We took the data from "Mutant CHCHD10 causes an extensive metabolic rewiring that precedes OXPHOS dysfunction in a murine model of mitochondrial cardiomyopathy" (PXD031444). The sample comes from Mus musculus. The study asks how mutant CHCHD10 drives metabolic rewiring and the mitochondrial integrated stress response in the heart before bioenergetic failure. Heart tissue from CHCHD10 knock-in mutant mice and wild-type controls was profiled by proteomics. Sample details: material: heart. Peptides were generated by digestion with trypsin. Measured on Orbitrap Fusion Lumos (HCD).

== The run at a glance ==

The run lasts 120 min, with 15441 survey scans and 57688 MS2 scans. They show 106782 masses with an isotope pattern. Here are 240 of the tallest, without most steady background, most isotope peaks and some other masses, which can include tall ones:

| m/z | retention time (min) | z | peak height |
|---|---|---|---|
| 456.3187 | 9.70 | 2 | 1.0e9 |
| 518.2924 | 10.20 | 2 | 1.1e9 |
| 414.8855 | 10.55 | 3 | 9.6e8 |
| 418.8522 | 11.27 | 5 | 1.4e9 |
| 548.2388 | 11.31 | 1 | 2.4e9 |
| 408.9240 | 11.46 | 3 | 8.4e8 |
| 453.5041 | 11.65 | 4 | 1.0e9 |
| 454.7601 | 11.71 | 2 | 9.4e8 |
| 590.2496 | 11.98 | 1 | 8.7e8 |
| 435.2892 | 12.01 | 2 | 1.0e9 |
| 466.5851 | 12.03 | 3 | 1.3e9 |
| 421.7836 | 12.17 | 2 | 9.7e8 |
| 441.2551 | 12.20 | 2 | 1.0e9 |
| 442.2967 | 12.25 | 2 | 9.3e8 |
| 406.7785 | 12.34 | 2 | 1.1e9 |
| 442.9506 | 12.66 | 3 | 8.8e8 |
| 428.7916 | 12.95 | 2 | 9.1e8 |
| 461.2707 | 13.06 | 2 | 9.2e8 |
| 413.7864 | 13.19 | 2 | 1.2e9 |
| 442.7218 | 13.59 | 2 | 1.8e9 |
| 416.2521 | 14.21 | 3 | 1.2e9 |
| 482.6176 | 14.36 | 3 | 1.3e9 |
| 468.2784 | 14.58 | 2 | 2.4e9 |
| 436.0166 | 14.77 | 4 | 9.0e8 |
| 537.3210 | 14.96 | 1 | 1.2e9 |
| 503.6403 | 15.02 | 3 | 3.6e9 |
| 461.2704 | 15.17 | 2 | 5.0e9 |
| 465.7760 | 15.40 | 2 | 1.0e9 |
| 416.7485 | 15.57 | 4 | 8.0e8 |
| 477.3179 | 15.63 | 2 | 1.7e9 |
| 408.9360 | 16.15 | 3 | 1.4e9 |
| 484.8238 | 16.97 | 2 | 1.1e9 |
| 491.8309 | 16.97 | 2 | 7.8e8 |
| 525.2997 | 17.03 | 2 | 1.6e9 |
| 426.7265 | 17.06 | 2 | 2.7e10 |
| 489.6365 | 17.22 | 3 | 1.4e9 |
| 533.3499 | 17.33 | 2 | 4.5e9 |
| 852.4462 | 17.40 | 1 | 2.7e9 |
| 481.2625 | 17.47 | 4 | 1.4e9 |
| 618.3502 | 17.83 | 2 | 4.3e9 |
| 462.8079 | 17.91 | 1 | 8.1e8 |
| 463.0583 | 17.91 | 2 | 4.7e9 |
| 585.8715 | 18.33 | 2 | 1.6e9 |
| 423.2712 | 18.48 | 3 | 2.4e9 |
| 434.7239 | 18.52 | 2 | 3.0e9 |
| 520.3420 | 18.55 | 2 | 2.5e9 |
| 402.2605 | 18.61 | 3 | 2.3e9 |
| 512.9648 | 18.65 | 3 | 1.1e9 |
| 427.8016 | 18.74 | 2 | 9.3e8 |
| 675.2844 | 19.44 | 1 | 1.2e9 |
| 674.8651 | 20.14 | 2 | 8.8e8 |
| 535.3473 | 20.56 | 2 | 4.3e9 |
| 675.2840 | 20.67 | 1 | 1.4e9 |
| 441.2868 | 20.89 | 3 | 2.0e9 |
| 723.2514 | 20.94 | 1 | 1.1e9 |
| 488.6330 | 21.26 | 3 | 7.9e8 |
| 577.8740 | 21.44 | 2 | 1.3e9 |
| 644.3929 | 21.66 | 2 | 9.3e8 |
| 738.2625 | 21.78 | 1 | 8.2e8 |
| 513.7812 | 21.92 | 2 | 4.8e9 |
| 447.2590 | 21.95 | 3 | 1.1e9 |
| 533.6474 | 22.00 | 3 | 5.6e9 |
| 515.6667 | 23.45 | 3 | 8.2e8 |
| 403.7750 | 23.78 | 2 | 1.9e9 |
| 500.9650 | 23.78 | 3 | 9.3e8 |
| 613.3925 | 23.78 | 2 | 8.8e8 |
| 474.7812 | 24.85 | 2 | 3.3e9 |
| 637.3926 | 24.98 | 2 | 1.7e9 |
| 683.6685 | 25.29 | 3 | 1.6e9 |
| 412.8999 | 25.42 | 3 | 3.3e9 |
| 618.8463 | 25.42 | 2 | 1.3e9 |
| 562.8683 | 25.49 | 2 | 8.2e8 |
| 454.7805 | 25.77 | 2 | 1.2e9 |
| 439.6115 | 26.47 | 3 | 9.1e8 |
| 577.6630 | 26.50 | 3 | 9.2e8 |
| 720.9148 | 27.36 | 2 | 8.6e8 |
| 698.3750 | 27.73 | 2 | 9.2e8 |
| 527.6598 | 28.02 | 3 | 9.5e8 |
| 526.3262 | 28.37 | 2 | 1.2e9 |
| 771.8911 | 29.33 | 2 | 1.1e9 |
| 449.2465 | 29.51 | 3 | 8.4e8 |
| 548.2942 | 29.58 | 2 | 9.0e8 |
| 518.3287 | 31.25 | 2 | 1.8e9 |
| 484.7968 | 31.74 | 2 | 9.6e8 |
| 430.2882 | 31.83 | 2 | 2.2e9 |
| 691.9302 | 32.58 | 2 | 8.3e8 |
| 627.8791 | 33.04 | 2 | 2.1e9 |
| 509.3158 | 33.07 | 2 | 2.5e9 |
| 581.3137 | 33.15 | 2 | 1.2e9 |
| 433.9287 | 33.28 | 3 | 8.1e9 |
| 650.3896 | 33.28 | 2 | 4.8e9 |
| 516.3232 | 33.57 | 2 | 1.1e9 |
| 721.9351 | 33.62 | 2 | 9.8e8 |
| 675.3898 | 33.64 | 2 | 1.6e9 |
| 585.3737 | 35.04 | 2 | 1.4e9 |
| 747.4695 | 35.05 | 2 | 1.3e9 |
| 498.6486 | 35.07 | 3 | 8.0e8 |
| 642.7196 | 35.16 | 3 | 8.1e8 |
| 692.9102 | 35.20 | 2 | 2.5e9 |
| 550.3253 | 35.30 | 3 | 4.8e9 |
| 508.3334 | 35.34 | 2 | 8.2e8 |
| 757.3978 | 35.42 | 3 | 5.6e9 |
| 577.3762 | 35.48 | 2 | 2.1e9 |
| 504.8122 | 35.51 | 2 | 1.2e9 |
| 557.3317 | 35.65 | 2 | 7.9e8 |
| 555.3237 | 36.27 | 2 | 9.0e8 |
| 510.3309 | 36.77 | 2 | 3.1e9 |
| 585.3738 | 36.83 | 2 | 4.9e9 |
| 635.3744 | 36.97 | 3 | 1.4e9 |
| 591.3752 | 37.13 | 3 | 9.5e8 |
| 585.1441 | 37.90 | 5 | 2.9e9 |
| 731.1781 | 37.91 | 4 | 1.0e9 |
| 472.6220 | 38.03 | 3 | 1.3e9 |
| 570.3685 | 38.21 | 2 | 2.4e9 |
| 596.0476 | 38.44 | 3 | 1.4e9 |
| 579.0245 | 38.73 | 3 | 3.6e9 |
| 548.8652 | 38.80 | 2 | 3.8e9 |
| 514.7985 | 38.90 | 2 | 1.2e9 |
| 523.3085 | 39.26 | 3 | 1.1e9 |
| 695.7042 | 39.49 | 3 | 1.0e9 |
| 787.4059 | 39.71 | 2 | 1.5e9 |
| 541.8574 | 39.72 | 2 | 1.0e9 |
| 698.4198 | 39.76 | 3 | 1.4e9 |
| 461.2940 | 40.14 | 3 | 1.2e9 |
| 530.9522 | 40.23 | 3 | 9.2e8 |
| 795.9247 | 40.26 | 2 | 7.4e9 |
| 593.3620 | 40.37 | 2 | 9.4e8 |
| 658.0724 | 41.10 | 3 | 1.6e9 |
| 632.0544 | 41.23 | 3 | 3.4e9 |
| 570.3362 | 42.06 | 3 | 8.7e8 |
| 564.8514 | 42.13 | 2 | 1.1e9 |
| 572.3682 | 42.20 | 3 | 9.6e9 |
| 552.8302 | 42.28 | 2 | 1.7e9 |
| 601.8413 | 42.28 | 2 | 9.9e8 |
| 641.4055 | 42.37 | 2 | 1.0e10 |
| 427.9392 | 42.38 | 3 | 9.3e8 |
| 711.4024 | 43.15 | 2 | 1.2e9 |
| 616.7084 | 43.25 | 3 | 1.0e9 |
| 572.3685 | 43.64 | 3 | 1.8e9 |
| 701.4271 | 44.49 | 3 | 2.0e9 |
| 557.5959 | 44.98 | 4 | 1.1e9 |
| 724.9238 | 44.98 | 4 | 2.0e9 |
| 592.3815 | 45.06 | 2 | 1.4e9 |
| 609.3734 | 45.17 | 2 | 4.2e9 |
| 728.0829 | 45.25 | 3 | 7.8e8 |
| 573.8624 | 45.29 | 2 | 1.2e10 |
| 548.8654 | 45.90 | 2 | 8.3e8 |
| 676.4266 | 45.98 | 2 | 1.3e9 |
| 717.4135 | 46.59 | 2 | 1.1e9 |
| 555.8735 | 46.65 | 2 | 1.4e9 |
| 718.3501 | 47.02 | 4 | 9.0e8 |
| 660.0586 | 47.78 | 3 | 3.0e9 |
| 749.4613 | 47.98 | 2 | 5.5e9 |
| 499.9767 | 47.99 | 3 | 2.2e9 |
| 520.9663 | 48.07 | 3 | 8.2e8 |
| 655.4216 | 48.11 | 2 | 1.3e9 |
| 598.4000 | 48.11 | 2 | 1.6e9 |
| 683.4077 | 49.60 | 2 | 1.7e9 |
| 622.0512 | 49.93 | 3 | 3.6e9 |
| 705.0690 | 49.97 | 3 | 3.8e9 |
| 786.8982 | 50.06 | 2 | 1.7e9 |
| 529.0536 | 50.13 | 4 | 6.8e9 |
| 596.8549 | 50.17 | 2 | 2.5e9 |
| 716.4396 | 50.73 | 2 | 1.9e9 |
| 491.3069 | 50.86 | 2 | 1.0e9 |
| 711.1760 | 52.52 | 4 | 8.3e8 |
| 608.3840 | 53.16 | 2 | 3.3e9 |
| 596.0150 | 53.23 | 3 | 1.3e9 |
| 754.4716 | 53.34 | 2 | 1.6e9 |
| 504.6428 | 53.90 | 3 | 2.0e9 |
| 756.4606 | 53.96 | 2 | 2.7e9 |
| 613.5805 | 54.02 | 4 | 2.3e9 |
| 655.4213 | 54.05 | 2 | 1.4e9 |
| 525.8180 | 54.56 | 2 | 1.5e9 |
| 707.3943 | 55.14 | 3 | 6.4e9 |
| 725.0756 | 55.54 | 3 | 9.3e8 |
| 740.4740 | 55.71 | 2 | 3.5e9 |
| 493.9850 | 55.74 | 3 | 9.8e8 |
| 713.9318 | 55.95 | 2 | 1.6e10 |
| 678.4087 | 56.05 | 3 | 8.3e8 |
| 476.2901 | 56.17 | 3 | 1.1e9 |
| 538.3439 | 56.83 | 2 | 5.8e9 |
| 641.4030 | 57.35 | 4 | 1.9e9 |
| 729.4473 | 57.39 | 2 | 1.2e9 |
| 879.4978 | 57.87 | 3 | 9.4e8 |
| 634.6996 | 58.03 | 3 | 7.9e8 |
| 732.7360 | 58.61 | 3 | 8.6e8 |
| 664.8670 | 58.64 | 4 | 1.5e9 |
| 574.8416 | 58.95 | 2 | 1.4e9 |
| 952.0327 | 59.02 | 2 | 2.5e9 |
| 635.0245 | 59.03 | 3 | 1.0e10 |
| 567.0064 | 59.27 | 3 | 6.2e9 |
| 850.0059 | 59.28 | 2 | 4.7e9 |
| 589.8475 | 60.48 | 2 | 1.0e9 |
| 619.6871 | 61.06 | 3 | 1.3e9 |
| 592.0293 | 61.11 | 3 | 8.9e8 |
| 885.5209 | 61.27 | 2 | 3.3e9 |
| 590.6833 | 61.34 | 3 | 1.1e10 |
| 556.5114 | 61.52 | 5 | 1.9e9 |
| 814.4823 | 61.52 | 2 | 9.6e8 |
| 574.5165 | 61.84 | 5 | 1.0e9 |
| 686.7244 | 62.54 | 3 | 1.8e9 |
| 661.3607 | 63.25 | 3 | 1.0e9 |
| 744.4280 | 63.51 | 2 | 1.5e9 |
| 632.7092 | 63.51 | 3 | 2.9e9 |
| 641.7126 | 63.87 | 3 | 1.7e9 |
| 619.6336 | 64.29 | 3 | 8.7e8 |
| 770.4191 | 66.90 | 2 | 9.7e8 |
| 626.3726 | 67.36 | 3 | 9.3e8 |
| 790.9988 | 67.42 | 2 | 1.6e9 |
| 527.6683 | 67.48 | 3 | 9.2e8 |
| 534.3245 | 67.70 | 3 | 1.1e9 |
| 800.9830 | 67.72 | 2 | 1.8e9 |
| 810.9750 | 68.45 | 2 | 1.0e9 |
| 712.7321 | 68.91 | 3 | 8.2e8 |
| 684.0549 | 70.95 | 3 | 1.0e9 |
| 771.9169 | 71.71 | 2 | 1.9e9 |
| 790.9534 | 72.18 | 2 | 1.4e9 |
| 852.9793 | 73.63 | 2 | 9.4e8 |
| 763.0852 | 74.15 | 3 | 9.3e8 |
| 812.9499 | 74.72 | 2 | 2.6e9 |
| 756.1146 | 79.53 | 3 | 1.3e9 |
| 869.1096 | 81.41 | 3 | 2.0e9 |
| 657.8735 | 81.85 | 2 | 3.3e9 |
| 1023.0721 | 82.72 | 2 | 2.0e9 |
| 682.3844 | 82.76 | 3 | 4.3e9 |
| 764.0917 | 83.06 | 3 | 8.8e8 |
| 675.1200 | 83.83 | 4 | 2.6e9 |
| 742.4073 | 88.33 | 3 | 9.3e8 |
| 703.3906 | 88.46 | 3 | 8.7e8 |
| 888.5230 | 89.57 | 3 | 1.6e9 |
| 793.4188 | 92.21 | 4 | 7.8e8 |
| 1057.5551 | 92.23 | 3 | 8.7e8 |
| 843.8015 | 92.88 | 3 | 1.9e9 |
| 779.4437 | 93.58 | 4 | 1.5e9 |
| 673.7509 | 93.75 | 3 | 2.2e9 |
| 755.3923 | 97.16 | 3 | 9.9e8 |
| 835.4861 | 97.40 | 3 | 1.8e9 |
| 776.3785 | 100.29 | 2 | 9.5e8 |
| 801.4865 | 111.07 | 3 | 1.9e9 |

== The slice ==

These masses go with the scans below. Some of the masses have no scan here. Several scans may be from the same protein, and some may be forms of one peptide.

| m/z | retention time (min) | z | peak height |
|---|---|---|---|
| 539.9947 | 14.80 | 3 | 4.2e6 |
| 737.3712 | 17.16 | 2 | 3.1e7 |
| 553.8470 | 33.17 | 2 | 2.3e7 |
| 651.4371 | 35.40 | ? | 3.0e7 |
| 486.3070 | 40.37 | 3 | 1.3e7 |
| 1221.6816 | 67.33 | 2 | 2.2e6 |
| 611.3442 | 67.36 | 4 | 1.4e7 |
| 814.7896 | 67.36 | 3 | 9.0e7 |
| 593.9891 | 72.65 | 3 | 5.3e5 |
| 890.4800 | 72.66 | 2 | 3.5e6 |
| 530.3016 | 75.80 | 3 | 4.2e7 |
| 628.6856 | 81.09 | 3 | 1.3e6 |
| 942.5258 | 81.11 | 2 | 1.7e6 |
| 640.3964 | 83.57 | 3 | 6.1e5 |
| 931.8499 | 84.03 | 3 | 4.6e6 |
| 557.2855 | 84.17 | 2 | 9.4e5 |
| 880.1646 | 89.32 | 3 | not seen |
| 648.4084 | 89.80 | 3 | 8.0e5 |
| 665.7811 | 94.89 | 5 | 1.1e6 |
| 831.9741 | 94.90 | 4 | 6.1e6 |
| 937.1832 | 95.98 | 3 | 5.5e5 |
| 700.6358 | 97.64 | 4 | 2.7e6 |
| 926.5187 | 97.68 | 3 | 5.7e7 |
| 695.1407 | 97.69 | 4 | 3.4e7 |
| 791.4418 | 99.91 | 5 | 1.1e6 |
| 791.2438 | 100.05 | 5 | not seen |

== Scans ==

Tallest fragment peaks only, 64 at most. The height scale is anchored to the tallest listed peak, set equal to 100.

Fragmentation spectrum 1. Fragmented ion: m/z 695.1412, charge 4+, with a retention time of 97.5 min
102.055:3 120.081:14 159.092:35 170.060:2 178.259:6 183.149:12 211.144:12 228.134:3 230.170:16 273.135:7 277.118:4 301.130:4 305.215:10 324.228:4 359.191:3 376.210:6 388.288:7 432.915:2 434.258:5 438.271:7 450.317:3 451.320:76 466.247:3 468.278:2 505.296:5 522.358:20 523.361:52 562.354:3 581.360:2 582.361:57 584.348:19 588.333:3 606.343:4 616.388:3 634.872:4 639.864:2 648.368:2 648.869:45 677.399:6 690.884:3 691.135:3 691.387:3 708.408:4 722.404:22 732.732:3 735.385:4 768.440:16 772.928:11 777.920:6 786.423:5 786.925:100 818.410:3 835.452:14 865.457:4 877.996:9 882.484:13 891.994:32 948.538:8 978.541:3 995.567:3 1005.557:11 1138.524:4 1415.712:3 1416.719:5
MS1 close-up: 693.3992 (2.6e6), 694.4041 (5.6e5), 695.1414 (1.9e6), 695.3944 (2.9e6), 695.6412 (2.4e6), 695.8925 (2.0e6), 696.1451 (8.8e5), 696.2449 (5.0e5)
Rank 1: (tmtpro)-EATEK(tmtpro)EFEPLLNWMK(tmtpro), almost certain
Source protein: Endoplasmin (Hsp90b1, P08113)
Fragment ions: 102.055 E immonium, 120.081 F immonium, 159.092 W immonium, 183.149 int(PL-CO), 211.144 int(PL), 228.134 int(LN), 273.135 int(NW-CO), 277.118 int(EF), 301.130 int(NW), 305.215 whole tag, 324.228 int(PLL), 376.210 y3-NH3++, 434.258 b1+, 438.271 int(PLLN), 451.320 y1+, 505.296 b2+, 562.354 int(EK(tmtpro)), 582.361 y2+, 584.348 b5++, 588.333 b3-H2O+, 606.343 b3+, 639.864 b6-H2O++, 648.869 b6++, 690.884 precursor-NH3++++, 691.135 precursor-NH3++++ 13C, 691.387 precursor-NH3++++ 13C2, 722.404 b7++, 735.385 b4+, 768.440 y3+, 777.920 b8-H2O++, 786.925 b8++, 835.452 b9++, 865.457 y4-NH3+, 882.484 y4+, 891.994 b10++, 948.538 b11++, 978.541 y5-NH3+, 995.567 y5+, 1005.557 b12++

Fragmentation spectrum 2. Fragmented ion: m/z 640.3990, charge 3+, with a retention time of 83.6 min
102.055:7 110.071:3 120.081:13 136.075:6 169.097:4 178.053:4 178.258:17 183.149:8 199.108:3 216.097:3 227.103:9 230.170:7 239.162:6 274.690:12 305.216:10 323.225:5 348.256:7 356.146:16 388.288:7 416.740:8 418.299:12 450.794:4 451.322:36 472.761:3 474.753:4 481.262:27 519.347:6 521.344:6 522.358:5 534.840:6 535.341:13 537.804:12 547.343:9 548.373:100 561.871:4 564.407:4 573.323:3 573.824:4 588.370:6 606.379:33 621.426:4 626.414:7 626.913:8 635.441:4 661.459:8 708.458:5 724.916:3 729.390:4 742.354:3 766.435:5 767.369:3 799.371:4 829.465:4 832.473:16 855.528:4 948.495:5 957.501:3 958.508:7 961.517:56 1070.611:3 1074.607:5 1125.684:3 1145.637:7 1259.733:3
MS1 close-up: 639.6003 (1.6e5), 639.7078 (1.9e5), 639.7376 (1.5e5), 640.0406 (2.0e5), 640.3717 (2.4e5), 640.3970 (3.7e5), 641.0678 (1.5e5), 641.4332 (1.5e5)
Rank 1: (tmtpro)-LTSPEEIALLPK(tmtpro), almost certain
Source protein: 5-formyltetrahydrofolate cyclo-ligase (Mthfsl, L7N466)
Fragment ions: 102.055 E immonium, 199.108 int(PE-CO), 227.103 int(PE), 274.690 y2++, 305.216 whole tag, 356.146 int(PEE), 418.299 b1+, 451.322 y1+, 519.347 b2+, 548.373 y2+, 588.370 b3-H2O+, 606.379 b3+, 661.459 y3+, 832.473 b5+, 961.517 b6+, 1074.607 b7+, 1145.637 b8+

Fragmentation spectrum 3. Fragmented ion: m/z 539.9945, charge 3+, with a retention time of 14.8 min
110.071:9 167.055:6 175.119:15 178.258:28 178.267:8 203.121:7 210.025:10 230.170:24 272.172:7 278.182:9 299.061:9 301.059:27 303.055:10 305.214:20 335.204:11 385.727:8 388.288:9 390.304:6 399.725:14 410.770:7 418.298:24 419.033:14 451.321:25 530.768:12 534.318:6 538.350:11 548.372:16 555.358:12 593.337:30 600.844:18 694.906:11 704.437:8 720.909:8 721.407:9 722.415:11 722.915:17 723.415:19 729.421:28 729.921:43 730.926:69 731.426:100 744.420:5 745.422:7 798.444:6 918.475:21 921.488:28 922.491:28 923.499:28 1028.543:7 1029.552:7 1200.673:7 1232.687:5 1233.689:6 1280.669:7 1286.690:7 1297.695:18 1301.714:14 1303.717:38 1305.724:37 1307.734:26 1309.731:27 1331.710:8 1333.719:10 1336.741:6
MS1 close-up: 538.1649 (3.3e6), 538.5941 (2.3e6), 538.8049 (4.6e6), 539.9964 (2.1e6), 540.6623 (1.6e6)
Rank 1: (tmtpro)-LHNEVNRK(tmtpro), highly likely
Source protein: FAD-linked sulfhydryl oxidase ALR (Gfer, P56213)
Fragment ions: 110.071 H immonium, 278.182 b2++, 305.214 whole tag, 335.204 b3++, 390.304 a1+, 399.725 b4++, 410.770 y4++, 418.298 b1+, 451.321 y1+, 534.318 precursor-NH3+++, 555.358 b2+, 600.844 y7++, 704.437 y3-NH3+, 798.444 b4+, 1200.673 y7+

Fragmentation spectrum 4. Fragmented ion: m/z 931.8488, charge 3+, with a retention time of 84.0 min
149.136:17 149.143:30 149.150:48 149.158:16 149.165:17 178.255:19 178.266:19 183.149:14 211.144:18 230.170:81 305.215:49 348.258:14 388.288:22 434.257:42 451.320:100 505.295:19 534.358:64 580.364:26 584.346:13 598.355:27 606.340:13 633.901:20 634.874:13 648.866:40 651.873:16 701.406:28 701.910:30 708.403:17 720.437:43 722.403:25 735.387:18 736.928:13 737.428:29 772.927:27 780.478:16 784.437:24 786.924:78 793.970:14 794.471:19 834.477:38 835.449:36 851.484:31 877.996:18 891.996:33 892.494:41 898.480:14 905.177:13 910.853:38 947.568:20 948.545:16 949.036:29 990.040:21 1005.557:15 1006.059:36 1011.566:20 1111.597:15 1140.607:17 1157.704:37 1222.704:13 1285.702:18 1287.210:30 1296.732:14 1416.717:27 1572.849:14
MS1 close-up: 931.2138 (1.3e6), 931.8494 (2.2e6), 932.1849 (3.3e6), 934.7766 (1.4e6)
Compared with scan 1, this peptide measures about 15.99 Da heavier. Recurring here: scan 1's b6++, b7++, b8++, b9++, b10++, b11++, b12++ and y1+. Shifted by that mass: that scan's y2+ to 598.355, y3+ to 784.437, y4+ to 898.480, y5+ to 1011.566.
Rank 1: (tmtpro)-EATEK(tmtpro)EFEPLLNWM(ox)K(tmtpro), almost certain
Source protein: Endoplasmin (Hsp90b1, P08113)
Fragment ions: 305.215 whole tag, 434.257 b1+, 451.320 y1+, 505.295 b2+, 534.358 y2-CH4SO+, 584.346 b5++, 598.355 y2+, 606.340 b3+, 648.866 b6++, 720.437 y3-CH4SO+, 722.403 b7++, 735.387 b4+, 784.437 y3+, 786.924 b8++, 834.477 y4-CH4SO+, 835.449 b9++, 891.996 b10++, 892.494 b10++ 13C, 898.480 y4+, 947.568 y5-CH4SO+, 948.545 b11++, 1005.557 b12++, 1011.566 y5+, 1157.704 y7-CH4SO+, 1296.732 b6+, 1572.849 b8+

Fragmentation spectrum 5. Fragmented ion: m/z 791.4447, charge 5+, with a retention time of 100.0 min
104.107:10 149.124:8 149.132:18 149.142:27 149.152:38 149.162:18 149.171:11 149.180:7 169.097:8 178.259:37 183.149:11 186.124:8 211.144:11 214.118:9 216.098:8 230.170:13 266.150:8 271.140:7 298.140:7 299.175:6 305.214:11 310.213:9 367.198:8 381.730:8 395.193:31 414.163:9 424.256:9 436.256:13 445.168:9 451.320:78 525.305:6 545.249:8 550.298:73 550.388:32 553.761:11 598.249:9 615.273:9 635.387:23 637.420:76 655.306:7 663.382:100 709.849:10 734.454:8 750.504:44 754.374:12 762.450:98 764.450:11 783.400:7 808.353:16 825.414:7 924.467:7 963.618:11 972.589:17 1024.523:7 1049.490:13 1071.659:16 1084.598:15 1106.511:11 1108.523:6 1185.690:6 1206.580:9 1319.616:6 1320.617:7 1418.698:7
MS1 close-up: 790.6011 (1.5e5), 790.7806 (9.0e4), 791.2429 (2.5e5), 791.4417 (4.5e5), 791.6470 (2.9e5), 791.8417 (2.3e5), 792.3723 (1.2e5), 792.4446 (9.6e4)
Rank 1: (tmtpro)-MNIVPIVNTNDAVVPPAEPNSDLQGVNVISVK(tmtpro) isolated at M+1, highly likely
Source protein: Delta-1-pyrroline-5-carboxylate synthase (Aldh18a1, Q9Z110)
Fragment ions: 169.097 int(PA), 183.149 int(PI-CO), 186.124 int(VN-CO), 211.144 int(PI), 214.118 int(VN), 216.098 int(NT), 266.150 int(PPA), 271.140 int(GVN), 298.140 int(PAE), 305.214 whole tag, 310.213 int(IVP), 395.193 int(PPAE), 414.163 int(PNSD), 424.256 int(NIVP), 436.256 b1+, 445.168 int(NTND), 451.320 y1+, 525.305 int(PIVNT), 550.298 b2+, 550.388 y2+, 635.387 a3+, 637.420 y3+, 655.306 int(PNSDLQ), 663.382 b3+, 734.454 a4+, 750.504 y4+, 762.450 b4+, 963.618 y6+, 972.589 b6+, 1071.659 b7+, 1084.598 y18++, 1185.690 b8+

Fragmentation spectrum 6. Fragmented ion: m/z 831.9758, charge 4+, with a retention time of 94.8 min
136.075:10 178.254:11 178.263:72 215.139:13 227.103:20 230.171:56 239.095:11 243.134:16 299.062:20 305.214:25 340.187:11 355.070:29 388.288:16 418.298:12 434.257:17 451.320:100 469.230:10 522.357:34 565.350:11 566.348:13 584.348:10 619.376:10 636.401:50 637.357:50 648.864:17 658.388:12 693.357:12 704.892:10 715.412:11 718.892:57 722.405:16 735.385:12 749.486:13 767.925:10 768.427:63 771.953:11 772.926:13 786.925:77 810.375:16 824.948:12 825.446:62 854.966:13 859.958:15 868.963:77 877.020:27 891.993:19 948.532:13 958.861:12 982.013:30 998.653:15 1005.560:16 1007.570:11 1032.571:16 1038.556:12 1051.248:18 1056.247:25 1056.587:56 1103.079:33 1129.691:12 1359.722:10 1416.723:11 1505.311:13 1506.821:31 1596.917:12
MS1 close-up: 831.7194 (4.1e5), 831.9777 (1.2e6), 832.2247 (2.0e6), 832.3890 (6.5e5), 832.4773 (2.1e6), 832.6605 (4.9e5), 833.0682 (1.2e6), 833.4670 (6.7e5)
Relative to scan 1, this peptide measures about 547.34 Da heavier. The peaks in common include that scan's b5++, b6++, b7++, b8++, b10++, b11++, b12++ and y1+. Shifted by that mass: that scan's y2+ to 1129.691 (y4+ here).
Rank 1: (tmtpro)-EATEK(tmtpro)EFEPLLNWMK(tmtpro)DK(tmtpro), almost certain
Source protein: Endoplasmin (Hsp90b1, P08113)
Fragment ions: 305.214 whole tag, 340.187 int(EPL), 434.257 b1+, 451.320 y1+, 565.350 y4++, 566.348 y2+, 584.348 b5++, 648.864 b6++, 658.388 y5++, 715.412 y6++, 722.405 b7++, 735.385 b4+, 771.953 y7++, 786.925 b8++, 877.020 y9++, 891.993 b10++, 948.532 b11++, 958.861 b16+++, 998.653 y3+, 1005.560 b12++, 1129.691 y4+

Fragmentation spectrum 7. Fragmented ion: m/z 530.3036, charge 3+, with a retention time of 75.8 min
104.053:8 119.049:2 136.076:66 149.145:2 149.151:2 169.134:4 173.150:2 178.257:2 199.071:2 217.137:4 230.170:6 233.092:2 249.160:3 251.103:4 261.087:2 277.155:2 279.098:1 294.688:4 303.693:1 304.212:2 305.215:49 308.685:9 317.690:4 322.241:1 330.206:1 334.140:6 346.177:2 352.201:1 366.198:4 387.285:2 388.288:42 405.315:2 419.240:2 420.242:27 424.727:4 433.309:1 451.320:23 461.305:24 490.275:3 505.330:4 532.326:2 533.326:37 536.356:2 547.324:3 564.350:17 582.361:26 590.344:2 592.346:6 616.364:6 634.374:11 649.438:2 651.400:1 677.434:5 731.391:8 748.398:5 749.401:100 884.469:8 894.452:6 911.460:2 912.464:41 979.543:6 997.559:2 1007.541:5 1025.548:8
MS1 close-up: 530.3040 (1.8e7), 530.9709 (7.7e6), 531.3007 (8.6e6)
Rank 1: none found

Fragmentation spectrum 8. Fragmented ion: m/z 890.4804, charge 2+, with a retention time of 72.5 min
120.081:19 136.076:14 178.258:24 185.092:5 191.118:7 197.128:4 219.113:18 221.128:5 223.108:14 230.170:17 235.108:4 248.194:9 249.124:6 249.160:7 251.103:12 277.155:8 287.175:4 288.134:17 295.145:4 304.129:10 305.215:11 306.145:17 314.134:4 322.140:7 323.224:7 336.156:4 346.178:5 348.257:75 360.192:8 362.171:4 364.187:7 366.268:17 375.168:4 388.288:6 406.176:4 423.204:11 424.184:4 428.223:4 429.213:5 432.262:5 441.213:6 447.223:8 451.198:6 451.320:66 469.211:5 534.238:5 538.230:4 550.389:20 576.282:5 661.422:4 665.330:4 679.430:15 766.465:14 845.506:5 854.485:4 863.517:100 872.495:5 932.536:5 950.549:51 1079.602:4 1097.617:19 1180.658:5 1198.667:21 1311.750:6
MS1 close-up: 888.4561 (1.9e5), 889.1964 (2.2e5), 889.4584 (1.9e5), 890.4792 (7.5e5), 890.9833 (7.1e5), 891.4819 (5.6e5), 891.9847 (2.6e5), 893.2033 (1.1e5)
Rank 1: FASYLTFSPSEVK(tmtpro), almost certain
Source protein: Delta-1-pyrroline-5-carboxylate synthase (Aldh18a1, Q9Z110)
Fragment ions: 120.081 F immonium, 136.076 Y immonium, 185.092 int(SP), 191.118 a2+, 219.113 b2+, 221.128 int(TF-CO), 223.108 int(SY-CO), 235.108 int(FS), 249.124 int(TF), 249.160 int(YL-CO), 251.103 int(SY), 277.155 int(YL), 288.134 b3-H2O+, 304.129 int(ASY-H2O), 305.215 whole tag, 306.145 b3+, 314.134 int(PSE), 322.140 int(ASY), 336.156 int(TFS), 346.178 int(SYL-H2O), 364.187 int(SYL), 441.213 a4+, 451.198 b4-H2O+, 451.320 y1+, 469.211 b4+, 550.389 y2+, 661.422 y3-H2O+, 665.330 b6-H2O+, 679.430 y3+, 766.465 y4+, 845.506 y5-H2O+, 863.517 y5+, 932.536 y6-H2O+, 950.549 y6+, 1079.602 y7-H2O+, 1097.617 y7+, 1180.658 y8-H2O+, 1198.667 y8+, 1311.750 y9+

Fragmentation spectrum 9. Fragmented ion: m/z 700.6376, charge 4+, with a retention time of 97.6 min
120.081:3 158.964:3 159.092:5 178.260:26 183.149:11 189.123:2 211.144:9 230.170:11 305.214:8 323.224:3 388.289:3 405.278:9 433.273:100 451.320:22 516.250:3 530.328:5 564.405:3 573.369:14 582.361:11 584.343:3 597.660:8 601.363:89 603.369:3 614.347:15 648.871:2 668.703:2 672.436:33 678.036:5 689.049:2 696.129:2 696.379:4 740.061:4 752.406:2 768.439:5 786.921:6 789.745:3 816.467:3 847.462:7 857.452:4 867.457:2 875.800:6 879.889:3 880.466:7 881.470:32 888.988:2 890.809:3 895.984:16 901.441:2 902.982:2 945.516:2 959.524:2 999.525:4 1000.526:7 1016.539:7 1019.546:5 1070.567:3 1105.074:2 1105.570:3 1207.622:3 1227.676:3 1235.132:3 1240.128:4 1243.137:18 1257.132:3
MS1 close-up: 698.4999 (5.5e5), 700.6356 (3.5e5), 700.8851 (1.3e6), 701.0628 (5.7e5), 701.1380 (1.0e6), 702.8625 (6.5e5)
Rank 1: unknown

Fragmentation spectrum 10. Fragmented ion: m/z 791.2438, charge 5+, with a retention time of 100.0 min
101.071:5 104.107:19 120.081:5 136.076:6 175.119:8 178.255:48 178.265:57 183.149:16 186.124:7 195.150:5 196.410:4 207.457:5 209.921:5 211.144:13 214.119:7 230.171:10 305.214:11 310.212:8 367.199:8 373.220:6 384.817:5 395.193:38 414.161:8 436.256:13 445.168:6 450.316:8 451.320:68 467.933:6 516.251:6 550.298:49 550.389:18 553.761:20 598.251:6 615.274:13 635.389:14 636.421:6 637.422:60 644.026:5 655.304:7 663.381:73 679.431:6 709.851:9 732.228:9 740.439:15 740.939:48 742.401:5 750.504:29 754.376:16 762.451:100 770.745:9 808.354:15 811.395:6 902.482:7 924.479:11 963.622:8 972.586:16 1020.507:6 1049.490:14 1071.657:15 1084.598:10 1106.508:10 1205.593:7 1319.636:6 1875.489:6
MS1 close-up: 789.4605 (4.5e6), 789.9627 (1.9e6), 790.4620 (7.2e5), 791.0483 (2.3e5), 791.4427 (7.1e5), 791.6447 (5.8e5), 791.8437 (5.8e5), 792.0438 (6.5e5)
Rank 1: (tmtpro)-MNIVPIVNTNDAVVPPAEPNSDLQGVNVISVK(tmtpro), highly likely
Source protein: Delta-1-pyrroline-5-carboxylate synthase (Aldh18a1, Q9Z110)
Fragment ions: 101.071 Q immonium, 183.149 int(PI-CO), 186.124 int(VN-CO), 211.144 int(PI), 214.119 int(VN), 305.214 whole tag, 310.212 y3-H2O++, 395.193 int(PPAE), 414.161 int(PNSD), 436.256 b1+, 445.168 int(NTND), 451.320 y1+, 550.298 b2+, 550.389 y2+, 635.389 a3+, 637.422 y3+, 655.304 int(PNSDLQ), 663.381 b3+, 750.504 y4+, 762.451 b4+, 963.622 y6+, 972.586 b6+, 1071.657 b7+, 1084.598 y18++

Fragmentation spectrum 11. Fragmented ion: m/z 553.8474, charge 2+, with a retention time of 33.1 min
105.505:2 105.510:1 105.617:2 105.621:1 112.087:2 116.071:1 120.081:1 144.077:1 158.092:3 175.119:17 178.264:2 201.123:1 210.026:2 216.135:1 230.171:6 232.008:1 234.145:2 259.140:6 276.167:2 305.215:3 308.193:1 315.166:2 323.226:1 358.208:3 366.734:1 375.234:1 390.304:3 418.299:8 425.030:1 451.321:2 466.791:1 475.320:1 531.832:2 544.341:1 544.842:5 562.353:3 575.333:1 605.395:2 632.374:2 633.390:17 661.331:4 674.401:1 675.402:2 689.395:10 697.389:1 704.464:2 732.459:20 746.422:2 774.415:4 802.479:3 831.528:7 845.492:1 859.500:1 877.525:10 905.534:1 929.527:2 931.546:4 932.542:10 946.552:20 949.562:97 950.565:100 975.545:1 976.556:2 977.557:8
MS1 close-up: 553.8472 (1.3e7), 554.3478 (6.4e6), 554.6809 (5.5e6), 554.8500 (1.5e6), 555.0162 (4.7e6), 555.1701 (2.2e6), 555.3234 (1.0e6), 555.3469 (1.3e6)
Rank 1: (tmtpro)-LGSAVVTR, almost certain
Source protein: Delta-1-pyrroline-5-carboxylate synthase (Aldh18a1, Q9Z110)
Fragment ions: 112.087 R-NH3 immonium, 158.092 y1-NH3+, 175.119 y1+, 259.140 y2-NH3+, 276.167 y2+, 305.215 whole tag, 315.166 int(GSAV), 358.208 y3-NH3+, 375.234 y3+, 390.304 a1+, 418.299 b1+, 475.320 b2+, 544.341 b3-H2O+, 544.842 precursor-H2O++, 562.353 b3+, 605.395 a4+, 632.374 y6+, 633.390 b4+, 689.395 y7+, 704.464 a5+, 732.459 b5+, 831.528 b6+

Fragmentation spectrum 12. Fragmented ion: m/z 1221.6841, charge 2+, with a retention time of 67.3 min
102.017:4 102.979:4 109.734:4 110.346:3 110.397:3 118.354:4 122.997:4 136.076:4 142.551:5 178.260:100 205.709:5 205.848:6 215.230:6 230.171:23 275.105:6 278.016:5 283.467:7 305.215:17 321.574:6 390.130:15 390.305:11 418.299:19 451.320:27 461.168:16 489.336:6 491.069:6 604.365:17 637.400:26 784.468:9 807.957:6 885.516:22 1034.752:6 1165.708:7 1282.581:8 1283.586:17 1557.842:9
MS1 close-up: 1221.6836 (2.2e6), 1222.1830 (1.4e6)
Rank 1: (tmtpro)-IADEK(tmtpro)YNDTFWK(tmtpro), almost certain
Source protein: Endoplasmin (Hsp90b1, P08113)
Fragment ions: 136.076 Y immonium, 305.215 whole tag, 390.305 a1+, 418.299 b1+, 451.320 y1+, 489.336 b2+, 604.365 b3+, 637.400 y2+, 784.468 y3+, 885.516 y4+, 1165.708 b5+, 1557.842 b8+

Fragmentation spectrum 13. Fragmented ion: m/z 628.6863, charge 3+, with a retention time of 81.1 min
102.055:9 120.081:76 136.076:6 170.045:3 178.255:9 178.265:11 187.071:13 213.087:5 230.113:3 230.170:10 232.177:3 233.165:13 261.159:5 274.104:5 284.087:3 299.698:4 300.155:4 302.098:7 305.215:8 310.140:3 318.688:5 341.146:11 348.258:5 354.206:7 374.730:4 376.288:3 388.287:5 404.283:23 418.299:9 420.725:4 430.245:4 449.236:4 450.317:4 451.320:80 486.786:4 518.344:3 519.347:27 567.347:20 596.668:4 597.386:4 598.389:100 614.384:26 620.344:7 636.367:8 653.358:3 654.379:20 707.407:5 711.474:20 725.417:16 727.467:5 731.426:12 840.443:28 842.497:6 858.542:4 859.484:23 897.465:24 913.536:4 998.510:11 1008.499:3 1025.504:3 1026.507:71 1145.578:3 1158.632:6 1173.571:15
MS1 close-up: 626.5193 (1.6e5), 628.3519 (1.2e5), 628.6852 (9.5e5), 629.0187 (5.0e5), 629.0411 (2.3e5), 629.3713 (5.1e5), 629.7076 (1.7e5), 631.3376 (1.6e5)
Rank 1: (tmtpro)-VYSADGEFLFK(tmtpro), almost certain
Source protein: Tripartite motif-containing protein 3 (Trim3, Q9R1R2)
Fragment ions: 102.055 E immonium, 120.081 F immonium, 136.076 Y immonium, 187.071 int(AD), 233.165 int(FL-CO), 261.159 int(FL), 274.104 int(SAD), 284.087 int(DGE-H2O), 299.698 y2++, 302.098 int(DGE), 305.215 whole tag, 376.288 a1+, 404.283 b1+, 451.320 y1+, 567.347 b2+, 598.389 y2+, 636.367 b3-H2O+, 654.379 b3+, 707.407 b4-H2O+, 711.474 y3+, 725.417 b4+, 840.443 b5+, 858.542 y4+, 897.465 b6+, 998.510 a7+, 1008.499 b7-H2O+, 1026.507 b7+, 1145.578 a8+, 1173.571 b8+

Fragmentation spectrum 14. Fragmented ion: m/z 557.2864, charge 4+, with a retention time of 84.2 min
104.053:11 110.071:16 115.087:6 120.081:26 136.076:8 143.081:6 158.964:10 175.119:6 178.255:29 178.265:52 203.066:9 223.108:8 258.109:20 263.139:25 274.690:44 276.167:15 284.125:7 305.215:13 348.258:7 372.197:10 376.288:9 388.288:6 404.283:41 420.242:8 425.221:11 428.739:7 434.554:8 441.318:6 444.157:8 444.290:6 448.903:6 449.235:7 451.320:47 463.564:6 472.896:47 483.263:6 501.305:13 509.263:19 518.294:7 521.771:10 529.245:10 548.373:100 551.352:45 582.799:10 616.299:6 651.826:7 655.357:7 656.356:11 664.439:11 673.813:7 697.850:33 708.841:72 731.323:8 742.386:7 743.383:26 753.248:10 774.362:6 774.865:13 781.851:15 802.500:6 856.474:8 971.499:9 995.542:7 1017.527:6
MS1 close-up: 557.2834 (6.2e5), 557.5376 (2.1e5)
Rank 1: (tmtpro)-VFITDDFHDMMPK(tmtpro), carrying a sodium ion in place of a proton (+21.982 Da) at an undetermined site, highly likely
Source protein: Endoplasmin (Hsp90b1, P08113)
Fragment ions: 104.053 M immonium, 110.071 H immonium, 120.081 F immonium, 274.690 y2++, 305.215 whole tag, 376.288 a1+, 404.283 b1+, 451.320 y1+, 548.373 y2+, 551.352 b2+, 664.439 b3+, 673.813 y8++, 708.841 b9++, 731.323 y9++, 774.362 b10++, 781.851 y10++, 1017.527 b6+

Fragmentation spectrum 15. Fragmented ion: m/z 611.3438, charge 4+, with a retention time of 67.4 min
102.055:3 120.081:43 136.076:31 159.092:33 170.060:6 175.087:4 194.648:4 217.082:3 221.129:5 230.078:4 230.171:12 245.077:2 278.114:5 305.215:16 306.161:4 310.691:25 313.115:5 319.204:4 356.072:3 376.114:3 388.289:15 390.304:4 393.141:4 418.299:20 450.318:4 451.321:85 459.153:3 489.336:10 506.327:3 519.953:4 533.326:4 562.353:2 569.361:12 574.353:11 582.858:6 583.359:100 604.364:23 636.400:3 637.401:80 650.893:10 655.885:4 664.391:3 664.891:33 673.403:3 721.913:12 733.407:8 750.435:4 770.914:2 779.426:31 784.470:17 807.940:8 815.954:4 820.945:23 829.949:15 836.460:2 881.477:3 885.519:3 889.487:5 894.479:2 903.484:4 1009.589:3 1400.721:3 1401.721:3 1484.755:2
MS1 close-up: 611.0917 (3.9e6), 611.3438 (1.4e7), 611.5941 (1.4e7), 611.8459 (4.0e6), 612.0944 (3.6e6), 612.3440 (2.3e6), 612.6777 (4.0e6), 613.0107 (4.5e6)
Same neutral mass as scan 12, at another charge and at about the same time. The peaks in common include that scan's b1+, b2+, b3+, y1+, y2+, y3+ and y4+.
Rank 1: (tmtpro)-IADEK(tmtpro)YNDTFWK(tmtpro), almost certain
Source protein: Endoplasmin (Hsp90b1, P08113)
Fragment ions: 102.055 E immonium, 120.081 F immonium, 136.076 Y immonium, 159.092 W immonium, 217.082 int(DT), 230.078 int(ND), 245.077 int(DE), 278.114 int(YN), 305.215 whole tag, 310.691 y2-NH3++, 319.204 y2++, 390.304 a1+, 393.141 int(YND), 418.299 b1+, 451.321 y1+, 489.336 b2+, 562.353 int(EK(tmtpro)), 574.353 b5-H2O++, 583.359 b5++, 604.364 b3+, 637.401 y2+, 655.885 b6-H2O++, 664.891 b6++, 721.913 b7++, 733.407 b4+, 770.914 b8-NH3++, 779.426 b8++, 784.470 y3+, 820.945 b9-H2O++, 829.949 b9++, 885.519 y4+, 894.479 b10-H2O++, 903.484 b10++

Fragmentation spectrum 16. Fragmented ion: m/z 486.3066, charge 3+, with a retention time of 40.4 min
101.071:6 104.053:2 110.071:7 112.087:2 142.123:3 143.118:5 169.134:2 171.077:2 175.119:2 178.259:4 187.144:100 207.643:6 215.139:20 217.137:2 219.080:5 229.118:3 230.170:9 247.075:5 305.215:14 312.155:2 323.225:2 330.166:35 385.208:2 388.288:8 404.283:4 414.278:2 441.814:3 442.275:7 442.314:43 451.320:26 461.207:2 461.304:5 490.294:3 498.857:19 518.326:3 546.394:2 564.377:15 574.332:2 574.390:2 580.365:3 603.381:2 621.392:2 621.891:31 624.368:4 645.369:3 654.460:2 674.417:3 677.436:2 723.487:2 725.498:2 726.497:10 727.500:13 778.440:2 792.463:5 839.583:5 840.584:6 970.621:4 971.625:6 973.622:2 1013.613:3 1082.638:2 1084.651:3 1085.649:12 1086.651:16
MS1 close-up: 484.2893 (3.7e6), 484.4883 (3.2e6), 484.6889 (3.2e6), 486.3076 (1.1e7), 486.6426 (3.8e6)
Rank 1: TLDMIK(tmtpro)K(tmtpro), almost certain
Source protein: Endoplasmin (Hsp90b1, P08113)
Fragment ions: 104.053 M immonium, 187.144 a2+, 215.139 b2+, 219.080 int(DM-CO), 229.118 int(LD), 247.075 int(DM), 305.215 whole tag, 312.155 b3-H2O+, 330.166 b3+, 442.314 y2++, 451.320 y1+, 461.207 b4+, 498.857 y3++, 546.394 int(IK(tmtpro)), 564.377 y4++, 621.891 y5++, 677.436 int(MIK(tmtpro)), 792.463 int(DMIK(tmtpro))

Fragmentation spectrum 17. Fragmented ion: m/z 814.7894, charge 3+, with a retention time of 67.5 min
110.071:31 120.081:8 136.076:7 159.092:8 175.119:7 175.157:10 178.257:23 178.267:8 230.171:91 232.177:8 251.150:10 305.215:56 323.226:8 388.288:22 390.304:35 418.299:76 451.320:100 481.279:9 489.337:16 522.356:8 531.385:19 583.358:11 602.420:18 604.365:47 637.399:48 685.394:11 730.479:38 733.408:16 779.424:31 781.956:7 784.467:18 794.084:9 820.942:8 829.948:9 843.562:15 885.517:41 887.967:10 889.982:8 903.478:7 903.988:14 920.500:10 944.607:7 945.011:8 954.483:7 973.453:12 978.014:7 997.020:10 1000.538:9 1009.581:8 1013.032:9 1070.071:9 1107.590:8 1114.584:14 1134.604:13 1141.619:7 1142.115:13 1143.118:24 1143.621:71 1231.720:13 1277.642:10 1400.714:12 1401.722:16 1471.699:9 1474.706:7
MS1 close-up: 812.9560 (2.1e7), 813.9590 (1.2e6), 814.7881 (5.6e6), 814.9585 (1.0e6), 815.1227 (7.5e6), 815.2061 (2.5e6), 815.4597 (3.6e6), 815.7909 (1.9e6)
The same neutral mass as scan 15, at another charge and at about the same time. Shared peaks include scan 15's b5++, b8++, b9++, b10++, y1+, y2+, y3+ and y4+.
Rank 1: (tmtpro)-IADEK(tmtpro)YNDTFWK(tmtpro), almost certain
Source protein: Endoplasmin (Hsp90b1, P08113)
Fragment ions: 120.081 F immonium, 136.076 Y immonium, 159.092 W immonium, 305.215 whole tag, 390.304 a1+, 418.299 b1+, 451.320 y1+, 489.337 b2+, 583.358 b5++, 604.365 b3+, 637.399 y2+, 733.408 b4+, 779.424 b8++, 784.467 y3+, 820.942 b9-H2O++, 829.948 b9++, 885.517 y4+, 903.478 b10++, 903.988 b10++ 13C, 1000.538 y5+, 1013.032 y11++, 1114.584 y6+, 1277.642 y7+

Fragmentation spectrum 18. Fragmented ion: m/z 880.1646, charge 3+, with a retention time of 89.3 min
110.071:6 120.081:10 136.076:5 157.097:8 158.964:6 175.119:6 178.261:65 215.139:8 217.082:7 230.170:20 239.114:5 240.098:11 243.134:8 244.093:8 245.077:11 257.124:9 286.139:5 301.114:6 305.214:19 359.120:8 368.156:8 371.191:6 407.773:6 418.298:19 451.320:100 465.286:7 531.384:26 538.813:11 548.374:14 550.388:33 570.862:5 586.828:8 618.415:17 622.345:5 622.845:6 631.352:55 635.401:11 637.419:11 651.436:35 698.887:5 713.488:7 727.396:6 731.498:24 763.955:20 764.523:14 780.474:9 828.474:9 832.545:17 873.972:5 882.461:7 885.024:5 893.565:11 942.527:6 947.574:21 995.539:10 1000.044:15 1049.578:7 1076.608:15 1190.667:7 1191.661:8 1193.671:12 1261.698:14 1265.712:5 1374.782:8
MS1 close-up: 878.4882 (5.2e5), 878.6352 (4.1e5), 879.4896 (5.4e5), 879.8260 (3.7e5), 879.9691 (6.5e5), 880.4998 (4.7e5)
Rank 1: (tmtpro)-LISLTDENALAGNEELTVK(tmtpro), almost certain
Source protein: Endoplasmin (Hsp90b1, P08113)
Fragment ions: 215.139 int(LT), 217.082 int(TD), 243.134 int(EL), 244.093 int(EN), 245.077 int(DE), 301.114 int(GNE), 305.214 whole tag, 359.120 int(DEN), 418.298 b1+, 451.320 y1+, 531.384 b2+, 550.388 y2+, 618.415 b3+, 651.436 y3+, 713.488 b4-H2O+, 731.498 b4+, 764.523 y4+, 832.545 b5+, 893.565 y5+, 947.574 b6+, 1076.608 b7+, 1190.667 b8+, 1191.661 b8+ 13C, 1193.671 y8+, 1261.698 b9+, 1374.782 b10+

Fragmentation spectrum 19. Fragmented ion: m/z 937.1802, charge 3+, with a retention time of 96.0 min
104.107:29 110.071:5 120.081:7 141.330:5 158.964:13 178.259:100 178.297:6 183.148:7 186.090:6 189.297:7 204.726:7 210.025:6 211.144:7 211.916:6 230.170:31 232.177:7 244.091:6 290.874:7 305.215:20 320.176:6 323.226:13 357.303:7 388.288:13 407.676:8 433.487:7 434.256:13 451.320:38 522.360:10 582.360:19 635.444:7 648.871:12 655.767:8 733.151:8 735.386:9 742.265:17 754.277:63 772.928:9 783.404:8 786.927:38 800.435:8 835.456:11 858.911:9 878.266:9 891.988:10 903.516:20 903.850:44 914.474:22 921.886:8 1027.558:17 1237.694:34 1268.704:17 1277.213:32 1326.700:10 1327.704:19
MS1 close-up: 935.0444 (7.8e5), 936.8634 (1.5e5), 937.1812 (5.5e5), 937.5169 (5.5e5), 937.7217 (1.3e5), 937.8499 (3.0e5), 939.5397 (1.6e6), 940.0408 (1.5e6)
Compared with scan 1, this peptide measures about 31.98 Da heavier. The peaks in common include scan 1's b1+, b4+, b6++, b8++, b9++, b10++, y1+ and y2+. Shifted by that mass: that scan's y3+ to 800.435, y4+ to 914.474, y5+ to 1027.558.
Rank 1: (tmtpro)-EATEK(tmtpro)EFEPLLNW(diox)MK(tmtpro), highly likely
Source protein: Endoplasmin (Hsp90b1, P08113)
Fragment ions: 120.081 F immonium, 305.215 whole tag, 434.256 b1+, 451.320 y1+, 582.360 y2+, 648.871 b6++, 735.386 b4+, 783.404 y3-NH3+, 786.927 b8++, 800.435 y3+, 835.456 b9++, 891.988 b10++, 914.474 y4+, 1027.558 y5+, 1237.694 y7+

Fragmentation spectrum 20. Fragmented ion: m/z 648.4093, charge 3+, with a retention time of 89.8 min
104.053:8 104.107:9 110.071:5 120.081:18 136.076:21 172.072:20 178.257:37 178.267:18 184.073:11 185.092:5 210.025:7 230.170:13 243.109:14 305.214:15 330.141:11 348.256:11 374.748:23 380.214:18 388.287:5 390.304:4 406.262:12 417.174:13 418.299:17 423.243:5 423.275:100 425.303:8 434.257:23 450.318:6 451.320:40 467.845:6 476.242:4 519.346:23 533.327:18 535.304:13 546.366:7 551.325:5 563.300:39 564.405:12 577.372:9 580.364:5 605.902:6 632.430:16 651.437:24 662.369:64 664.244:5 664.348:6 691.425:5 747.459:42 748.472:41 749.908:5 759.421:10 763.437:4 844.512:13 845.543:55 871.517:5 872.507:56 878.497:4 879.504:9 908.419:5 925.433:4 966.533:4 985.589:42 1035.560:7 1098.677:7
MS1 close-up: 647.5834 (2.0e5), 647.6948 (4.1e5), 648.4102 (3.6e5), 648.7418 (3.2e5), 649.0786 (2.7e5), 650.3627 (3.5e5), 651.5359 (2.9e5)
Rank 1: (tmtpro)-IDEPILLPPSIK(tmtpro), almost certain
Source protein: Protein phosphatase Mn(2+)-dependent 1K (Ppm1k, Q8BXN7)
Fragment ions: 185.092 int(PS), 305.214 whole tag, 374.748 y4++, 390.304 a1+, 418.299 b1+, 423.275 y5++, 451.320 y1+, 533.327 b2+, 564.405 y2+, 651.437 y3+, 662.369 b3+, 759.421 b4+, 844.512 a5+, 845.543 y5+, 872.507 b5+, 985.589 b6+, 1098.677 b7+

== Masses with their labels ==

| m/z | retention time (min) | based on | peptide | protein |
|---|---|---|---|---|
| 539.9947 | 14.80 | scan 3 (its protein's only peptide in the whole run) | (tmtpro)-LHNEVNRK(tmtpro) | Gfer (rests on one peptide) |
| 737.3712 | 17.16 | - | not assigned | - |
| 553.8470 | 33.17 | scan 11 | (tmtpro)-LGSAVVTR | Aldh18a1 |
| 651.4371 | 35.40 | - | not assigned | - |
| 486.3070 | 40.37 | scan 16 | TLDMIK(tmtpro)K(tmtpro) | Hsp90b1 |
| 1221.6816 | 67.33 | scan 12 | (tmtpro)-IADEK(tmtpro)YNDTFWK(tmtpro) | Hsp90b1 |
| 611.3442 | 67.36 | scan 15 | (tmtpro)-IADEK(tmtpro)YNDTFWK(tmtpro) | Hsp90b1 |
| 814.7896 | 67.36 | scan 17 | (tmtpro)-IADEK(tmtpro)YNDTFWK(tmtpro) | Hsp90b1 |
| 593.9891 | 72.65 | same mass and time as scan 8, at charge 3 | FASYLTFSPSEVK(tmtpro) | Aldh18a1 |
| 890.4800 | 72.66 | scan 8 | FASYLTFSPSEVK(tmtpro) | Aldh18a1 |
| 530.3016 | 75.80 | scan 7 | not assigned | - |
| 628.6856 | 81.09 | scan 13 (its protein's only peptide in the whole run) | (tmtpro)-VYSADGEFLFK(tmtpro) | Trim3 (rests on one peptide) |
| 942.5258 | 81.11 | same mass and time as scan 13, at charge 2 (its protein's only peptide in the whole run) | (tmtpro)-VYSADGEFLFK(tmtpro) | Trim3 (rests on one peptide) |
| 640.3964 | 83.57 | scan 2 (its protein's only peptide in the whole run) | (tmtpro)-LTSPEEIALLPK(tmtpro) | Mthfsl (rests on one peptide) |
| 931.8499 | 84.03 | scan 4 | (tmtpro)-EATEK(tmtpro)EFEPLLNWM(ox)K(tmtpro) | Hsp90b1 |
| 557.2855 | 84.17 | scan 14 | (tmtpro)-VFITDDFHDMMPK(tmtpro) with a sodium ion in place of a proton (+21.982 Da) (unlocalised) | Hsp90b1 |
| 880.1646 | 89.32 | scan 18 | (tmtpro)-LISLTDENALAGNEELTVK(tmtpro) | Hsp90b1 |
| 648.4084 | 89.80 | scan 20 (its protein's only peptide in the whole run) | (tmtpro)-IDEPILLPPSIK(tmtpro) | Ppm1k (rests on one peptide) |
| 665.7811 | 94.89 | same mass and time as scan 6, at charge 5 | (tmtpro)-EATEK(tmtpro)EFEPLLNWMK(tmtpro)DK(tmtpro) | Hsp90b1 |
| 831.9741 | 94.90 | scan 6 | (tmtpro)-EATEK(tmtpro)EFEPLLNWMK(tmtpro)DK(tmtpro) | Hsp90b1 |
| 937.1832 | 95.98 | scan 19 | (tmtpro)-EATEK(tmtpro)EFEPLLNW(diox)MK(tmtpro) | Hsp90b1 |
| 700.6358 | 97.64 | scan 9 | not assigned | - |
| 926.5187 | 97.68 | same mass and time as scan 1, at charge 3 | (tmtpro)-EATEK(tmtpro)EFEPLLNWMK(tmtpro) | Hsp90b1 |
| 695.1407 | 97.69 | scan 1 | (tmtpro)-EATEK(tmtpro)EFEPLLNWMK(tmtpro) | Hsp90b1 |
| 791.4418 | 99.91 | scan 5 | (tmtpro)-MNIVPIVNTNDAVVPPAEPNSDLQGVNVISVK(tmtpro) isolated at M+1 | Aldh18a1 |
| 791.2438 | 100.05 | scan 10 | (tmtpro)-MNIVPIVNTNDAVVPPAEPNSDLQGVNVISVK(tmtpro) | Aldh18a1 |

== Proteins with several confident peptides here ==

- Scans 1, 4, 6, 12, 14, 15, 16, 17, 18 and 19: 6 peptides of Endoplasmin (Hsp90b1, P08113). These scans cover residues 117-135, 416-428, 468-486 and 609-625 of its 802 residues.
- Scans 5, 8, 10 and 11: 3 peptides of Delta-1-pyrroline-5-carboxylate synthase (Aldh18a1, Q9Z110). These scans cover residues 77-84, 213-244 and 650-662 of its 795 residues.